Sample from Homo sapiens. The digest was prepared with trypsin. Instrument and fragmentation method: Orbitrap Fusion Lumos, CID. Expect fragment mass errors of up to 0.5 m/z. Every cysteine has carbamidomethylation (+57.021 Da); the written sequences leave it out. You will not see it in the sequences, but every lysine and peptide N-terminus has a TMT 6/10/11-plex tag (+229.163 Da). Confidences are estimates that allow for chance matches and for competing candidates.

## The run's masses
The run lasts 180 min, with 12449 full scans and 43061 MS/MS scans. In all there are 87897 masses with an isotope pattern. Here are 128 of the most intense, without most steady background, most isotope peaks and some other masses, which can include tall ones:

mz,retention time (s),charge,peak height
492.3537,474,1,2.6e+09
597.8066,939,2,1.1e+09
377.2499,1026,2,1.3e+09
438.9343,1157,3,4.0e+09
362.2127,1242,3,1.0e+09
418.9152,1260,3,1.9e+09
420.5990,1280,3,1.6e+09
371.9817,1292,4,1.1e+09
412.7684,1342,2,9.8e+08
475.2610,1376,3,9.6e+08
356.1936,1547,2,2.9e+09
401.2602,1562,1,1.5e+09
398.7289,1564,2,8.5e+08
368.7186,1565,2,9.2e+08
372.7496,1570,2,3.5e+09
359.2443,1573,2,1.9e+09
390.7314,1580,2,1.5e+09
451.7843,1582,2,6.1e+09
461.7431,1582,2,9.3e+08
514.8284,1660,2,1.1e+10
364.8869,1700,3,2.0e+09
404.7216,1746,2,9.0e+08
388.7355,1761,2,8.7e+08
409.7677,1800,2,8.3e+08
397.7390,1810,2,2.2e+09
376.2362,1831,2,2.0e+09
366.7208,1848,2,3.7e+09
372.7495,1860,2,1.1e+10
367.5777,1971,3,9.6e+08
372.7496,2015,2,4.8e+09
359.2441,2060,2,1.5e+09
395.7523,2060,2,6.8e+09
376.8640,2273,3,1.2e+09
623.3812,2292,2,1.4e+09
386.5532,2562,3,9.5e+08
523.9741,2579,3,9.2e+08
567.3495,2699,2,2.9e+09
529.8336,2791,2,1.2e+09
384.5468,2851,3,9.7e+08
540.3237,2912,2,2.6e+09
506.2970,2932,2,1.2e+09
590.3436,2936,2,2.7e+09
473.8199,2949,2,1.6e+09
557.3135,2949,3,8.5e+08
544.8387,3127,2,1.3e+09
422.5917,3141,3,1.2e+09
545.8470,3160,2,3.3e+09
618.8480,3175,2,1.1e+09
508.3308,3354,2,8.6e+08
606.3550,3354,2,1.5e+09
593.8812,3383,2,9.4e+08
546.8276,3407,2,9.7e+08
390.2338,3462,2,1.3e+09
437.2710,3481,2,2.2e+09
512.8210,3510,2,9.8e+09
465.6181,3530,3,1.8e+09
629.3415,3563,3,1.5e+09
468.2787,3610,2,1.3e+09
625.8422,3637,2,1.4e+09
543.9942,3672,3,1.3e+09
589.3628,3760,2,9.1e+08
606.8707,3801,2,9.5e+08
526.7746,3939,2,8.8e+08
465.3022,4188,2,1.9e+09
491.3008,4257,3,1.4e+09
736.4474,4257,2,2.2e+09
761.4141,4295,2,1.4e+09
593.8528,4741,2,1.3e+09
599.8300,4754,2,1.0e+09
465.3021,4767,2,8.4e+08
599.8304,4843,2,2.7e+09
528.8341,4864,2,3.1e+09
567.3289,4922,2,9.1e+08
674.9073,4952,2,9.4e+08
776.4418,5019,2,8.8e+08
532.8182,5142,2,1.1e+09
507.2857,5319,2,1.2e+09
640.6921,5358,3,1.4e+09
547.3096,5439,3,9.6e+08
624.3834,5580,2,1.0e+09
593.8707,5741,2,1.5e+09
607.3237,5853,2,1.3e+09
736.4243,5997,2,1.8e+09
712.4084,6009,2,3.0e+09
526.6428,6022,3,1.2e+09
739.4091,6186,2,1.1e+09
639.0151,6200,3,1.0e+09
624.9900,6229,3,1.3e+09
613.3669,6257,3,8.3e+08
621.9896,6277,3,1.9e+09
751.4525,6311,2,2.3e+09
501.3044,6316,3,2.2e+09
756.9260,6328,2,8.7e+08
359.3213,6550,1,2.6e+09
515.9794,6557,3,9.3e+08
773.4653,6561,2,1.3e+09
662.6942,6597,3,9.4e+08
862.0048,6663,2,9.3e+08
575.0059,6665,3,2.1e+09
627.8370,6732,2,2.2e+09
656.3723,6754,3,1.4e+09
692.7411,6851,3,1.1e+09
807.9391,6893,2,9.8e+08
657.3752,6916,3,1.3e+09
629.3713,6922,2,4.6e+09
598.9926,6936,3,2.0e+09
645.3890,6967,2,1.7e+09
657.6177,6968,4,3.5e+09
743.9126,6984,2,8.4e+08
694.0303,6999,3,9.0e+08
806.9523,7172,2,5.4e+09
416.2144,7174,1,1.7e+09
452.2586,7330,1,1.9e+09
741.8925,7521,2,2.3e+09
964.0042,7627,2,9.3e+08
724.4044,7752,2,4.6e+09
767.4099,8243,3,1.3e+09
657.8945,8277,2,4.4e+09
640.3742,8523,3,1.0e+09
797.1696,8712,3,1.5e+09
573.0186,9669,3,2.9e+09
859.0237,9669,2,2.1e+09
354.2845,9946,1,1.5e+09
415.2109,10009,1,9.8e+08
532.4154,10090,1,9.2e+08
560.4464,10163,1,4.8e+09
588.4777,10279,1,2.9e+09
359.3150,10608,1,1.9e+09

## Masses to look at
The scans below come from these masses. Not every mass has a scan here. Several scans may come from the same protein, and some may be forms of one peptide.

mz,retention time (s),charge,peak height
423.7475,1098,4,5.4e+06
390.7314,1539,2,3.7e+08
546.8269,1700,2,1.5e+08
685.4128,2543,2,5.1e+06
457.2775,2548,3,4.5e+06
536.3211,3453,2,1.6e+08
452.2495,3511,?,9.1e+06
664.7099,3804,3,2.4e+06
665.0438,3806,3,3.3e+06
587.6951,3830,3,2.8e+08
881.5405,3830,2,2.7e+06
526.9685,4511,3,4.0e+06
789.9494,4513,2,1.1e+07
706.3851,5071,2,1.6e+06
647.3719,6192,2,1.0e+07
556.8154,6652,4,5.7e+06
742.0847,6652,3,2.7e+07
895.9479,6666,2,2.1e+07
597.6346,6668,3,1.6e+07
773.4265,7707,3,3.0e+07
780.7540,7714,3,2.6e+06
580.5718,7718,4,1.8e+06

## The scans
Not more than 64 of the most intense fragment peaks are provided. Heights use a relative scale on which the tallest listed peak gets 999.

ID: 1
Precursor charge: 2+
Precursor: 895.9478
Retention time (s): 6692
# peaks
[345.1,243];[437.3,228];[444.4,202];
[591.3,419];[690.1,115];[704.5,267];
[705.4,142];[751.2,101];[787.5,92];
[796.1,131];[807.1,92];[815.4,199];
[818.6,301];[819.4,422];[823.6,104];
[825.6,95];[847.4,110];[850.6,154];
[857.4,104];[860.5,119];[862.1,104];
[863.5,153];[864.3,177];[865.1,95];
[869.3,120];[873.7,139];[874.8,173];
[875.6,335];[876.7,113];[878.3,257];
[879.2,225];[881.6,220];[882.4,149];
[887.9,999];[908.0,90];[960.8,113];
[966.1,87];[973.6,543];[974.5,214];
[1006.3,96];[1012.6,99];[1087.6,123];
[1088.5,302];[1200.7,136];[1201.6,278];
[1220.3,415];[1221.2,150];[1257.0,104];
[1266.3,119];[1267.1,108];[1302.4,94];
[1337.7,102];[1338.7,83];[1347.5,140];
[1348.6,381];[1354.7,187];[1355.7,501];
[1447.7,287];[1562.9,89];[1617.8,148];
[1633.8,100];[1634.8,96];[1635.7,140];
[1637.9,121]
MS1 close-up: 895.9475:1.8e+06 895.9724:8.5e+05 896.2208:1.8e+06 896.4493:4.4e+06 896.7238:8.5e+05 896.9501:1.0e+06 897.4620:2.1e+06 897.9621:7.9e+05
Peaks accounted for: 437.3 -> y(3), 973.6 -> y(8), 1087.6 -> y(9), 1200.7 -> y(10), 444.4 -> b(2), 591.3 -> b(3), 704.5 -> b(4), 818.6 -> b(5), 875.6 -> b(6), 1354.7 -> b(10), 1337.7 -> b(10)-NH3, 887.9 -> prec-NH3^2+, 705.4 -> b(4) 13C, 876.7 -> b(6) 13C, 974.5 -> y(8) 13C, 1338.7 -> b(10)-NH3 13C
ID: DVFLNGSYNDYVR 99%

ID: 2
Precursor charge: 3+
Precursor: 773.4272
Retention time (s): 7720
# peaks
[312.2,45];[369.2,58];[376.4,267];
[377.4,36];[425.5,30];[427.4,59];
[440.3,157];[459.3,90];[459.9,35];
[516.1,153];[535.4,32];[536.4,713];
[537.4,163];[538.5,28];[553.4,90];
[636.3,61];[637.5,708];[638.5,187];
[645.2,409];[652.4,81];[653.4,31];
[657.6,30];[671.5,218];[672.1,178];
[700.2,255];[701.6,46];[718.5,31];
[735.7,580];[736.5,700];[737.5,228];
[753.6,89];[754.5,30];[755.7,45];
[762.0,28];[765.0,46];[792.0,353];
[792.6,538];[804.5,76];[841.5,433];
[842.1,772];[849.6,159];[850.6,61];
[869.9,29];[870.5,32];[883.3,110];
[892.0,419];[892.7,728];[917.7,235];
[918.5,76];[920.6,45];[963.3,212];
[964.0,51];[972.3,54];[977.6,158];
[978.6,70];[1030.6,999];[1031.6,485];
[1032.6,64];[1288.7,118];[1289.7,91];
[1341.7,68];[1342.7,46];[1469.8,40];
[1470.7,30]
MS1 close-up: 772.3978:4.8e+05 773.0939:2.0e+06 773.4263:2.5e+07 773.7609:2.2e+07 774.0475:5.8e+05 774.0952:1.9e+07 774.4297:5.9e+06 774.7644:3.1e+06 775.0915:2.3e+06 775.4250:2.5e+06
Peaks accounted for: 376.4 -> y(1), 536.4 -> y(2), 637.5 -> y(3), 736.5 -> y(4), 849.6 -> y(5), 425.5 -> y(5)^2+, 920.6 -> y(6), 977.6 -> y(7), 1288.7 -> y(10), 645.2 -> y(10)^2+, 701.6 -> y(11)^2+, 804.5 -> b(5), 917.7 -> b(6), 459.3 -> b(6)^2+, 1030.6 -> b(7), 516.1 -> b(7)^2+, 1341.7 -> b(10), 671.5 -> b(10)^2+, 700.2 -> b(11)^2+, 1469.8 -> b(12), 735.7 -> b(12)^2+, 792.0 -> b(13)^2+, 841.5 -> b(14)^2+, 892.0 -> b(15)^2+, 718.5 -> y(4)-H2O, 883.3 -> b(15)-H2O^2+, 963.3 -> b(16)-H2O^2+, 377.4 -> y(1) 13C, 537.4 -> y(2) 13C, 638.5 -> y(3) 13C, 737.5 -> y(4) 13C, 850.6 -> y(5) 13C, 918.5 -> b(6) 13C, 978.6 -> y(7) 13C, 1031.6 -> b(7) 13C, 1289.7 -> y(10) 13C, 1342.7 -> b(10) 13C, 1470.7 -> b(12) 13C
ID: ETESQLLPDVGAIVTCK 99%

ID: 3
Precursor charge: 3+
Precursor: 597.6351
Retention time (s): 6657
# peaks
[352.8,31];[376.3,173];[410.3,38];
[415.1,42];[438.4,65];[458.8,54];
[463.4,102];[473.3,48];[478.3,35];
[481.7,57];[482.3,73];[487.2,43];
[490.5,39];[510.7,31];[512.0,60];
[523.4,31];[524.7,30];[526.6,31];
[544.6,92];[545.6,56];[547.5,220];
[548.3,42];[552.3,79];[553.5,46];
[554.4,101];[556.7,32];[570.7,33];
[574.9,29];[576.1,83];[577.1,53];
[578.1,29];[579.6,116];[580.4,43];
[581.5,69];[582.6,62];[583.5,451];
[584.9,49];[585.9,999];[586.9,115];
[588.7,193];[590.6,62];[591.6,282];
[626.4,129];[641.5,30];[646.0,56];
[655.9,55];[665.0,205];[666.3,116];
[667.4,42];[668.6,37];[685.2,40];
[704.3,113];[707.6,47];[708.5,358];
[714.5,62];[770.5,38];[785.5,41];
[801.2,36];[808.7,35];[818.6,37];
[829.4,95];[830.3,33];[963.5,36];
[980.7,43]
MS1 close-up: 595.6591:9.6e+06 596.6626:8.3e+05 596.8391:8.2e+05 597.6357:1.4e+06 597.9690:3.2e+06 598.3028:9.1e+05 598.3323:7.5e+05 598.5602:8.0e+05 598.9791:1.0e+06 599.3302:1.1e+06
Peaks accounted for: 552.3 -> y(4), 666.3 -> y(5), 829.4 -> y(6), 458.8 -> y(7)^2+, 544.6 -> y(9)^2+, 818.6 -> b(5), 554.4 -> b(8)-H2O^2+, 667.4 -> y(5) 13C, 830.3 -> y(6) 13C
ID: DVFLNGSYNDYVR 99%

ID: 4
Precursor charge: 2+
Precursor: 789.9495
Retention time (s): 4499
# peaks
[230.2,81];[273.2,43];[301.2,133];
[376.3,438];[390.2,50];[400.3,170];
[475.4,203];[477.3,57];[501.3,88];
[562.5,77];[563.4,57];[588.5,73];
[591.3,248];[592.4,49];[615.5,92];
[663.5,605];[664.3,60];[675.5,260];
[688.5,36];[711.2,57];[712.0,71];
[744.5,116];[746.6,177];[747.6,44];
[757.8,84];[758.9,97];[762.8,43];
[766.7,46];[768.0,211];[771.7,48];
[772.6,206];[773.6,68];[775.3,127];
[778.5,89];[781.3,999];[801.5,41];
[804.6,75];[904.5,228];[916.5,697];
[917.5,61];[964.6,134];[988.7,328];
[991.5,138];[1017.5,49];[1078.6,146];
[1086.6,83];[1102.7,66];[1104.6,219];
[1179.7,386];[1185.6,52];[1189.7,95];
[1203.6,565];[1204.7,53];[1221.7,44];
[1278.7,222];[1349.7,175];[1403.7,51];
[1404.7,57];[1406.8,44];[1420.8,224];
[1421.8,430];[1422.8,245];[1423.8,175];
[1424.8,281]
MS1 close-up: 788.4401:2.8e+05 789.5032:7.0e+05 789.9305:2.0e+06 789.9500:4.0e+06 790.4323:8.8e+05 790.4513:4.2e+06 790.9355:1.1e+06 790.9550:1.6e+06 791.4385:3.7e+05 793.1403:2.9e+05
Peaks accounted for: 376.3 -> y(1), 475.4 -> y(2), 588.5 -> y(3), 675.5 -> y(4), 804.6 -> y(5), 964.6 -> y(6), 1078.6 -> y(7), 1179.7 -> y(8), 1278.7 -> y(9), 301.2 -> b(1), 400.3 -> b(2), 501.3 -> b(3), 615.5 -> b(4), 775.3 -> b(5), 904.5 -> b(6), 991.5 -> b(7), 1104.6 -> b(8), 1203.6 -> b(9), 1086.6 -> b(8)-H2O, 1185.6 -> b(9)-H2O, 273.2 -> a(1), 781.3 -> prec-H2O^2+, 1204.7 -> b(9) 13C
ID: AVTNCESLVK 99%

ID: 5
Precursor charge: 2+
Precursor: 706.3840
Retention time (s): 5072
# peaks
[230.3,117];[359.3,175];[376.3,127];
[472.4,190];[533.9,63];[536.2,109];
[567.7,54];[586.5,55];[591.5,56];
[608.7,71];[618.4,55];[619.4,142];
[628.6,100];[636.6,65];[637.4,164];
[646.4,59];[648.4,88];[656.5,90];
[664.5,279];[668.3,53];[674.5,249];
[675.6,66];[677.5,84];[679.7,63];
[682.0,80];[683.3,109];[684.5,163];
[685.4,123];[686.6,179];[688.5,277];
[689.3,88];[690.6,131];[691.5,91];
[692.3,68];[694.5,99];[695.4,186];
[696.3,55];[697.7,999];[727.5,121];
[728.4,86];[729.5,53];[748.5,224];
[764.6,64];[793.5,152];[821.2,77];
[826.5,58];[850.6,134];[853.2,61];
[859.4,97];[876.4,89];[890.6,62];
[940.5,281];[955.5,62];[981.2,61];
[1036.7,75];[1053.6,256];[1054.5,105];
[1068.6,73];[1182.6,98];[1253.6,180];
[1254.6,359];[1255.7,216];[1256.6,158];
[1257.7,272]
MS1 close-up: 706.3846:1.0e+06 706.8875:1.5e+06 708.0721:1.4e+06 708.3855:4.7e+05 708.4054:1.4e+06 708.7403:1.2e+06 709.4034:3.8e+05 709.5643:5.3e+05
Peaks accounted for: 376.3 -> y(1), 536.2 -> y(2), 664.5 -> y(3), 793.5 -> y(4), 940.5 -> y(5), 1053.6 -> y(6), 472.4 -> b(2), 619.4 -> b(3), 748.5 -> b(4), 876.4 -> b(5), 646.4 -> y(3)-H2O, 859.4 -> b(5)-NH3, 591.5 -> a(3), 359.3 -> b(1) or y(1)-NH3, 697.7 -> prec-H2O^2+, 1054.5 -> y(6) 13C
ID: ELFEQCK 99%

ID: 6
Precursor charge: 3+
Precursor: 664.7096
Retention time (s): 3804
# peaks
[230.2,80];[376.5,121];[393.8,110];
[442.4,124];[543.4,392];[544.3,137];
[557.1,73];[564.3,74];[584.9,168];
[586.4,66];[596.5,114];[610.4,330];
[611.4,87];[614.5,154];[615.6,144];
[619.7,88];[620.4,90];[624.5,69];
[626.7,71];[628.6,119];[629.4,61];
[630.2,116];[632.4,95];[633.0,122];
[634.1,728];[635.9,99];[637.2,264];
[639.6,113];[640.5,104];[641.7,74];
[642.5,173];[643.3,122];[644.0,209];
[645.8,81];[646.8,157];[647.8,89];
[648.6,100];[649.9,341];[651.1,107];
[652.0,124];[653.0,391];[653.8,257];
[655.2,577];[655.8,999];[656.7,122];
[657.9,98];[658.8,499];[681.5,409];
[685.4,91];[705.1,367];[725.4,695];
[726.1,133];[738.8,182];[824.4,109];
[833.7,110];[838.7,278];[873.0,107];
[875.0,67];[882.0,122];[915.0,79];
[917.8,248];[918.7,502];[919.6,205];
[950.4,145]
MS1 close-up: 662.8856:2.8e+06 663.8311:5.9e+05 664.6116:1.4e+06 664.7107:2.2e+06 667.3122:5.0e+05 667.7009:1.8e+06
Peaks accounted for: 564.3 -> y(3), 824.4 -> y(5), 725.4 -> y(11)^2+, 838.7 -> y(13)^2+, 543.4 -> b(3), 630.2 -> b(4), 393.8 -> b(5)^2+, 442.4 -> b(6)^2+, 584.9 -> b(9)^2+, 658.8 -> prec-H2O^3+, 544.3 -> b(3) 13C
ID: SPESRPSVVYPSTK 98%

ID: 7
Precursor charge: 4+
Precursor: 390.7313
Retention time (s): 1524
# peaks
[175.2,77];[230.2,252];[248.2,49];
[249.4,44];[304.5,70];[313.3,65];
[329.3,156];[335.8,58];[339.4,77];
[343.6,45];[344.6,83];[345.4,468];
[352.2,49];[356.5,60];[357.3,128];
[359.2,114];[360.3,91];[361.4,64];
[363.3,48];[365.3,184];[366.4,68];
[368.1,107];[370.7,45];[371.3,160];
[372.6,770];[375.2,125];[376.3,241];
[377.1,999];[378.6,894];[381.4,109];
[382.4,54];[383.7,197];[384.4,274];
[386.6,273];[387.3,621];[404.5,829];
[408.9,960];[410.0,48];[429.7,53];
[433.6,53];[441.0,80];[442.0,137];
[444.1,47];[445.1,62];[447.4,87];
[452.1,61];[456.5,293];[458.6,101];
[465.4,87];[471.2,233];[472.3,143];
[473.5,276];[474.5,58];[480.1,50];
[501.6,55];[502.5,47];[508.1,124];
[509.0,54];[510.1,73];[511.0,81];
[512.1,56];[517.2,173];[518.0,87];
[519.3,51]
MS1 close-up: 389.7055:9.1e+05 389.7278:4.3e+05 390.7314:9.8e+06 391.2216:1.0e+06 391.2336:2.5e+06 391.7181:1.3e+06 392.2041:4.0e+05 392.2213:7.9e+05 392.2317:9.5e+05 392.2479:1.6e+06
Peaks accounted for: none
ID: no reliable match

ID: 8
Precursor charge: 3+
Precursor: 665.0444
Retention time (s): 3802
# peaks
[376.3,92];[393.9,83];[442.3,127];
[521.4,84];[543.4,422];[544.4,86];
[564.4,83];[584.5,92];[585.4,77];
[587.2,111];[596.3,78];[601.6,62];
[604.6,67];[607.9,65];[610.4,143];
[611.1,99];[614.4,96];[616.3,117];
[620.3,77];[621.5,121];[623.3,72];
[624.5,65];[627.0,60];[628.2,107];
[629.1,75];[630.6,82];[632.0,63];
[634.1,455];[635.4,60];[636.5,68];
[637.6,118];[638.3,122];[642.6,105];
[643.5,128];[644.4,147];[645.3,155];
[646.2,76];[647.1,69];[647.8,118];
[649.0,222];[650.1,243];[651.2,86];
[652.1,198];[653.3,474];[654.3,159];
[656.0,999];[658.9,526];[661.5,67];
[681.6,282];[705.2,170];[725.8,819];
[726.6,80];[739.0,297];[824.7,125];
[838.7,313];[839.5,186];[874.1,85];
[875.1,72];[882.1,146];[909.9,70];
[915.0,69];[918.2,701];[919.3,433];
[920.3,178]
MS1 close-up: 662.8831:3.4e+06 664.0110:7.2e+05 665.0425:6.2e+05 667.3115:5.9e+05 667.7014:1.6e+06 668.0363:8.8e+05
Peaks accounted for: 376.3 -> y(1), 564.4 -> y(3), 661.5 -> y(4), 725.8 -> y(11)^2+, 838.7 -> y(13)^2+, 543.4 -> b(3), 393.9 -> b(5)^2+, 442.3 -> b(6)^2+, 644.4 -> y(4)-NH3, 658.9 -> prec-H2O^3+, 544.4 -> b(3) 13C
ID: SPESRPSVVYPSTK picked at isotope +1 98%

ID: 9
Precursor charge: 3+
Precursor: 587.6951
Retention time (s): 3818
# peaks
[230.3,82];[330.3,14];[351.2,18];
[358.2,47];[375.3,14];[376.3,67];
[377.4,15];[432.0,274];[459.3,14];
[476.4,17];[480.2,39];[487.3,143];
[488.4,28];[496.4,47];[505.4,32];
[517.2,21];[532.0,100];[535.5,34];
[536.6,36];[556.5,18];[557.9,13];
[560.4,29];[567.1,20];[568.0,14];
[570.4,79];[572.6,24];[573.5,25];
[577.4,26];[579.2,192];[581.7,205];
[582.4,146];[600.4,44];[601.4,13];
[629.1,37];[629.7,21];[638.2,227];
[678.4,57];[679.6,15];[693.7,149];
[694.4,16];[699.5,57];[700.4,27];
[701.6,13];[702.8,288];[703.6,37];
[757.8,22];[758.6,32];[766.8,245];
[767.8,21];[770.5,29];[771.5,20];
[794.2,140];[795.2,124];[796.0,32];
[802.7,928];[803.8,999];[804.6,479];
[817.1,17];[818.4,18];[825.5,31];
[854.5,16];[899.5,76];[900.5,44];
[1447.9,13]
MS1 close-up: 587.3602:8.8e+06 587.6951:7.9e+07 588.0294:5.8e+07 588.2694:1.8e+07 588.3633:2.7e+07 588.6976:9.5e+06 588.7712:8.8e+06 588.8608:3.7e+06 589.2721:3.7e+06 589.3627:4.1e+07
Peaks accounted for: 376.3 -> y(1), 505.4 -> y(2), 432.0 -> y(3)^2+, 496.4 -> y(4)^2+, 532.0 -> y(5)^2+, 638.2 -> y(7)^2+, 702.8 -> y(8)^2+, 358.2 -> b(1), 487.3 -> b(2), 600.4 -> b(3), 699.5 -> b(4), 770.5 -> b(5), 899.5 -> b(6), 582.4 -> b(3)-H2O, 693.7 -> b(8)^2+ or y(8)-H2O^2+, 377.4 -> y(1) 13C, 601.4 -> b(3) 13C, 700.4 -> b(4) 13C, 900.5 -> b(6) 13C
ID: QEIVAEKEK 99%

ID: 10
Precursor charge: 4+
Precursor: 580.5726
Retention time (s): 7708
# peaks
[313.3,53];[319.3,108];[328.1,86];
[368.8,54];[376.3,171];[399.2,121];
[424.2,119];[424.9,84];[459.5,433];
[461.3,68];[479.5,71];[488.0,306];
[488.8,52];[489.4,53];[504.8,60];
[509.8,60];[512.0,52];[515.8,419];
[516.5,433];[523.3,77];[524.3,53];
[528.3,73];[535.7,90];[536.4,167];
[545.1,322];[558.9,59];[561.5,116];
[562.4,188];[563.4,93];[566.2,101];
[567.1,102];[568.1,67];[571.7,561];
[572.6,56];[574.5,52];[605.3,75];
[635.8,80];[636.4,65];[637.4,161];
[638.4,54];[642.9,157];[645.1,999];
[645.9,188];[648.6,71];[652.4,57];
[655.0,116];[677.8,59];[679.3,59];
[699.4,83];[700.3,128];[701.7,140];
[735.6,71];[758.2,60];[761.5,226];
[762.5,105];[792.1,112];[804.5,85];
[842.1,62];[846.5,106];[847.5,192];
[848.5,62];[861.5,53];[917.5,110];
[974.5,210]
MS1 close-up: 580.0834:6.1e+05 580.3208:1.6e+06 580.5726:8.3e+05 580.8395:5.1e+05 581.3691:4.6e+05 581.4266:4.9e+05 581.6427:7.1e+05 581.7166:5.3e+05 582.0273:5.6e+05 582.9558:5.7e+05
Peaks accounted for: 376.3 -> y(1), 536.4 -> y(2), 637.4 -> y(3), 319.3 -> y(3)^2+, 645.1 -> y(10)^2+, 701.7 -> y(11)^2+, 758.2 -> y(12)^2+, 804.5 -> b(5), 917.5 -> b(6), 459.5 -> b(6)^2+, 515.8 -> b(7)^2+, 700.3 -> b(11)^2+, 735.6 -> b(12)^2+, 792.1 -> b(13)^2+, 638.4 -> y(3) 13C
ID: ETESQLLPDVGAIVTCK picked at isotope +1 99%

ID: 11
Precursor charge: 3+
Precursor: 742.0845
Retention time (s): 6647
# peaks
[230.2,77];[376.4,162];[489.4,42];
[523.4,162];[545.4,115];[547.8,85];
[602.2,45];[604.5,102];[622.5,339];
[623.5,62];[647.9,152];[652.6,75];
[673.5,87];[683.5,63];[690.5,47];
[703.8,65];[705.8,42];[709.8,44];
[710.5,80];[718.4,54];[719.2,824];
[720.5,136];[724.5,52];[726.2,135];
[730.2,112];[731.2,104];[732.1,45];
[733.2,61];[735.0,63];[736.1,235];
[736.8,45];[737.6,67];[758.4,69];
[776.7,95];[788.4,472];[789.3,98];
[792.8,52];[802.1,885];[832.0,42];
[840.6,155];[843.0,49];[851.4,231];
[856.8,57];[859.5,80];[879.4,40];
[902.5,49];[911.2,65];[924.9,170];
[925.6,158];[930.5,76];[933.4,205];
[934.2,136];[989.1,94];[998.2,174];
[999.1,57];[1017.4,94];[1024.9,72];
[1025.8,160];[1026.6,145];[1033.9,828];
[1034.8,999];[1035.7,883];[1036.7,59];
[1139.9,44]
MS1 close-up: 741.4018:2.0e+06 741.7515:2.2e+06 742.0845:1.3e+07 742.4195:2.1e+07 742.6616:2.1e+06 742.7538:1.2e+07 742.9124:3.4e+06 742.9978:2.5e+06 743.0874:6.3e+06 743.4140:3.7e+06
Peaks accounted for: 376.4 -> y(1), 523.4 -> y(2), 622.5 -> y(3), 737.6 -> y(4), 547.8 -> y(5)^2+, 647.9 -> y(7)^2+, 683.5 -> y(8)^2+, 719.2 -> y(9)^2+, 776.7 -> y(10)^2+, 840.6 -> y(11)^2+, 933.4 -> y(13)^2+, 545.4 -> b(3), 673.5 -> b(4), 788.4 -> b(5), 859.5 -> b(6), 930.5 -> b(7), 1017.4 -> b(8), 802.1 -> b(11)^2+, 851.4 -> b(12)^2+, 720.5 -> y(4)-NH3, 604.5 -> y(3)-H2O or y(6)^2+, 924.9 -> b(13)^2+ or y(13)-H2O^2+, 623.5 -> y(3) 13C, 789.3 -> b(5) 13C
ID: EGEQDAASLKDVFK 99%

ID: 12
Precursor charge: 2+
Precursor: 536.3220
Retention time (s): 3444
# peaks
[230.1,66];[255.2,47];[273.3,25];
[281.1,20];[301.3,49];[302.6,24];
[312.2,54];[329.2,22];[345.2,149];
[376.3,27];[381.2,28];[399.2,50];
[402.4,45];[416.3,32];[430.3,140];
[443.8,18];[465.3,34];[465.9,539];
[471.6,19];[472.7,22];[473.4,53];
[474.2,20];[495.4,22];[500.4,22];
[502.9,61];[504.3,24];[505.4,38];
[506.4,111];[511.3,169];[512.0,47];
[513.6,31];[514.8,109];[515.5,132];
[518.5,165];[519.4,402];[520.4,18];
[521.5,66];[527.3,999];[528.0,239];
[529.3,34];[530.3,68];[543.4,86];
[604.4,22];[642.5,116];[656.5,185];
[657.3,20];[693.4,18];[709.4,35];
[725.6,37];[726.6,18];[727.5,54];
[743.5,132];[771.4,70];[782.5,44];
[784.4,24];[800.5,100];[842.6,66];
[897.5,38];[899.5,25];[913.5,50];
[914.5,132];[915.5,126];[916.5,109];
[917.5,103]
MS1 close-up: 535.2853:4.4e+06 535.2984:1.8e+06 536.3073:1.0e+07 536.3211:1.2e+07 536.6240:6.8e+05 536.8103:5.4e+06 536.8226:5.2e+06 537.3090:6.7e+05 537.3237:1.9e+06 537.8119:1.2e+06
Peaks accounted for: 329.2 -> y(3), 416.3 -> y(4), 529.3 -> y(5), 642.5 -> y(6), 771.4 -> y(7), 301.3 -> b(1), 430.3 -> b(2), 543.4 -> b(3), 656.5 -> b(4), 743.5 -> b(5), 800.5 -> b(6), 897.5 -> b(7), 255.2 -> y(2)-NH3, 312.2 -> y(3)-NH3, 399.2 -> y(4)-NH3, 511.3 -> y(5)-H2O, 782.5 -> b(6)-H2O, 273.3 -> a(1), 402.4 -> a(2), 515.5 -> a(3), 527.3 -> prec-H2O^2+, 657.3 -> b(4) 13C
ID: AELISGPR 99%

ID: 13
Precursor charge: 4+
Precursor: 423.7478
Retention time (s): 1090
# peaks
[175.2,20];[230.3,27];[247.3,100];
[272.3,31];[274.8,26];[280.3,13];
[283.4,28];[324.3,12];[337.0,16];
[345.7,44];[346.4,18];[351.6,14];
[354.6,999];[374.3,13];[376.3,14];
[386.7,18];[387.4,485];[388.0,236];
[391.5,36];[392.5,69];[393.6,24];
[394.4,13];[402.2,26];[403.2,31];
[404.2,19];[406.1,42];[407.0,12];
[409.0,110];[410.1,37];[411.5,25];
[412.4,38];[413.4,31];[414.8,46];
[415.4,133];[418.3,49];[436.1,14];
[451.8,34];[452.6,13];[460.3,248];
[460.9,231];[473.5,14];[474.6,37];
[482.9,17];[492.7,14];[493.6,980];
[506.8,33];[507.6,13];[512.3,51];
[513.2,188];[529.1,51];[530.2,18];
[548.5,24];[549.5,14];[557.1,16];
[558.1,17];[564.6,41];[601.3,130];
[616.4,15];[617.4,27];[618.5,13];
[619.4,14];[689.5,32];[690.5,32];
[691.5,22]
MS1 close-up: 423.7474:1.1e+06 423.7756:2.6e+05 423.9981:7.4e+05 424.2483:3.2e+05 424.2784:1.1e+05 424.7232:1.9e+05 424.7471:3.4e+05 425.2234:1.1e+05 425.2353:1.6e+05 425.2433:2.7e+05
Peaks accounted for: 354.6 -> y(6)^2+, 460.3 -> y(8)^2+, 387.4 -> b(3)^2+, 493.6 -> b(5)^2+, 529.1 -> b(6)^2+, 564.6 -> b(7)^2+
ID: KADPDAAHRPR 99%

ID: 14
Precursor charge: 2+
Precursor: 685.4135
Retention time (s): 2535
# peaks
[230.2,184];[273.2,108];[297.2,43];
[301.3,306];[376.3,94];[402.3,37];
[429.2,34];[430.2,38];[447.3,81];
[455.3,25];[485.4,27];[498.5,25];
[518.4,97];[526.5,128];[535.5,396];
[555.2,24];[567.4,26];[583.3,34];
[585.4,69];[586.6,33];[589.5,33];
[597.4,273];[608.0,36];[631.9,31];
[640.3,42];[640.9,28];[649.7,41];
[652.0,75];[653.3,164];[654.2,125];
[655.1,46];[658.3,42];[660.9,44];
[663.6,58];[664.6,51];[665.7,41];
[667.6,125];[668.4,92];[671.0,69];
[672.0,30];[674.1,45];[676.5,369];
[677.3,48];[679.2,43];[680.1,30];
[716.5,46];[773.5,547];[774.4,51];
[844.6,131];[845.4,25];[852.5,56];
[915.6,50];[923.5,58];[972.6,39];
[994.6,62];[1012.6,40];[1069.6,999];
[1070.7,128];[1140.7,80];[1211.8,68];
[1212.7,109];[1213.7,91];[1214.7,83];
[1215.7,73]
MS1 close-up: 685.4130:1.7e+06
Peaks accounted for: 376.3 -> y(1), 447.3 -> y(2), 518.4 -> y(3), 589.5 -> y(4), 773.5 -> y(6), 844.6 -> y(7), 915.6 -> y(8), 972.6 -> y(9), 1069.6 -> y(10), 535.5 -> y(10)^2+, 301.3 -> b(1), 455.3 -> b(3), 526.5 -> b(4), 597.4 -> b(5), 852.5 -> b(8), 923.5 -> b(9), 994.6 -> b(10), 273.2 -> a(1), 774.4 -> y(6) 13C, 845.4 -> y(7) 13C, 1070.7 -> y(10) 13C
ID: APGAAPSAAAK 99%

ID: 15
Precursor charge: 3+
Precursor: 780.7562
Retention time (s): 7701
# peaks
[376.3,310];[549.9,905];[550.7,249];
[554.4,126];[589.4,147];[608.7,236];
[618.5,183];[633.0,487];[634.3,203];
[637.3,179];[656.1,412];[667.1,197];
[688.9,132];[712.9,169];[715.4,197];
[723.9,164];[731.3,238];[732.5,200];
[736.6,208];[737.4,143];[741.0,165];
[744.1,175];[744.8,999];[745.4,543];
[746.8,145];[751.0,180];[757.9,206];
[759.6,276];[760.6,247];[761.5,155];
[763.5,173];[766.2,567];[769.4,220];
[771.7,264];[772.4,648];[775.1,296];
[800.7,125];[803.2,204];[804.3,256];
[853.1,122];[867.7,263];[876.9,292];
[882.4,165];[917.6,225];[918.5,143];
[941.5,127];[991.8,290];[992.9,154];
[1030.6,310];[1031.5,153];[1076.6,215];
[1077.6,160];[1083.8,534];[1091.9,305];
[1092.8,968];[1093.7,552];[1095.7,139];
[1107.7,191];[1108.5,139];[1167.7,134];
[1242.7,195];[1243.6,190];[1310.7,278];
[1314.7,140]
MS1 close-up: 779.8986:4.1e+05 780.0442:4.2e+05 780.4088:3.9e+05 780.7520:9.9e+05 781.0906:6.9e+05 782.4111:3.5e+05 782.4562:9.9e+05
Compared with scan 2, this peptide measures about 21.99 Da heavier. Shared peaks include scan 2's b(5), b(6), b(7), y(1), y(3) and y(4). Moved by the same mass, divided by the ion's charge: that scan's b(12)^2+ to 746.8, b(13)^2+ to 803.2, y(10) to 1310.7, y(10)^2+ to 656.1, y(11)^2+ to 712.9.
Peaks accounted for: 376.3 -> y(1), 637.3 -> y(3), 736.6 -> y(4), 1076.6 -> y(8), 1310.7 -> y(10), 656.1 -> y(10)^2+, 712.9 -> y(11)^2+, 769.4 -> y(12)^2+, 876.9 -> y(14)^2+, 991.8 -> y(16)^2+, 589.4 -> b(3), 804.3 -> b(5), 917.6 -> b(6), 1030.6 -> b(7), 633.0 -> b(9)^2+, 746.8 -> b(12)^2+, 803.2 -> b(13)^2+, 775.1 -> prec-H2O^3+, 918.5 -> b(6) 13C, 1031.5 -> b(7) 13C, 1077.6 -> y(8) 13C
ID: ETESQLLPDVGAIVTCK, carrying a sodium ion in place of a proton (+21.982 Da) at an undetermined site 90%

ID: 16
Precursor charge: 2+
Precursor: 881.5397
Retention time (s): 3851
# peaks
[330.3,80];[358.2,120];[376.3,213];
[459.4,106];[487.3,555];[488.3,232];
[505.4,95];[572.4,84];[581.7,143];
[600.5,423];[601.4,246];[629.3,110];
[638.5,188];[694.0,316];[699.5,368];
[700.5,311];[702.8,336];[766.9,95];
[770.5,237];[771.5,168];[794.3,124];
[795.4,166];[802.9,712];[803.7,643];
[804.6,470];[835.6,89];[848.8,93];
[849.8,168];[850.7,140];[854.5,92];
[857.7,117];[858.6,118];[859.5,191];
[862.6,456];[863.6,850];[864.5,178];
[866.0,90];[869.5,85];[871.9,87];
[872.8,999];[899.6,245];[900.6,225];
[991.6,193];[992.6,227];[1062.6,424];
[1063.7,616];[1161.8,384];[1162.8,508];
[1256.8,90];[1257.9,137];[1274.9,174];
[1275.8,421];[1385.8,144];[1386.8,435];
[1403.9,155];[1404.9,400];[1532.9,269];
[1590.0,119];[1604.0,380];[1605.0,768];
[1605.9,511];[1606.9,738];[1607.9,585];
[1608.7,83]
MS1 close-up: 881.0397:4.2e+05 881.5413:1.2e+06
Peaks accounted for: 376.3 -> y(1), 505.4 -> y(2), 862.6 -> y(3), 991.6 -> y(4), 1062.6 -> y(5), 1161.8 -> y(6), 581.7 -> y(6)^2+, 1274.9 -> y(7), 1403.9 -> y(8), 702.8 -> y(8)^2+, 358.2 -> b(1), 487.3 -> b(2), 600.5 -> b(3), 699.5 -> b(4), 770.5 -> b(5), 899.6 -> b(6), 1256.8 -> b(7), 1385.8 -> b(8), 1257.9 -> y(7)-NH3, 330.3 -> a(1), 459.4 -> a(2), 572.4 -> a(3), 871.9 -> prec-H2O^2+
ID: QEIVAEKEK picked at isotope +1 99%

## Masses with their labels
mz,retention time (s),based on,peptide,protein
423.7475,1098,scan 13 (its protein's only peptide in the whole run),KADPDAAHRPR,ALKBH5 (rests on one peptide)
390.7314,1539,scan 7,unknown,-
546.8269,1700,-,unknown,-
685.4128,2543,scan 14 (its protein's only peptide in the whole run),APGAAPSAAAK,KLF16 (rests on one peptide)
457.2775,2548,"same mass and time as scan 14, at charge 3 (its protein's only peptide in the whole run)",APGAAPSAAAK,KLF16 (rests on one peptide)
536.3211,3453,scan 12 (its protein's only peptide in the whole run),AELISGPR,GGCX (rests on one peptide)
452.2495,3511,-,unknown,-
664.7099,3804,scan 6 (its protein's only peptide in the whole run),SPESRPSVVYPSTK,HELZ (rests on one peptide)
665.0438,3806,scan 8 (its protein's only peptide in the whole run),SPESRPSVVYPSTK picked at isotope +1,HELZ (rests on one peptide)
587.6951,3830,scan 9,QEIVAEKEK,CORO1C
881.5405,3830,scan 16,QEIVAEKEK picked at isotope +1,CORO1C
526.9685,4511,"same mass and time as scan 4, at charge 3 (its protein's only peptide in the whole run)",AVTNCESLVK,SETDB1 (rests on one peptide)
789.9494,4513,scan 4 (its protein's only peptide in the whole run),AVTNCESLVK,SETDB1 (rests on one peptide)
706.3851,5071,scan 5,ELFEQCK,ALMS1
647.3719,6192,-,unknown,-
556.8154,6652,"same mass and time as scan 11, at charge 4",EGEQDAASLKDVFK,ZC3H4
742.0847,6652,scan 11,EGEQDAASLKDVFK,ZC3H4
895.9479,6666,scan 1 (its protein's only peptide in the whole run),DVFLNGSYNDYVR,YTHDC1 (rests on one peptide)
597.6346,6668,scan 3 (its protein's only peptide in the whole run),DVFLNGSYNDYVR,YTHDC1 (rests on one peptide)
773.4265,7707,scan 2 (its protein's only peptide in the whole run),ETESQLLPDVGAIVTCK,EXOSC1 (rests on one peptide)
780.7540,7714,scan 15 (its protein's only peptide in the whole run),ETESQLLPDVGAIVTCK with a sodium ion in place of a proton (+21.982 Da); the site is not settled,EXOSC1 (rests on one peptide)
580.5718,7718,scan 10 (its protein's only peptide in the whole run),ETESQLLPDVGAIVTCK picked at isotope +1,EXOSC1 (rests on one peptide)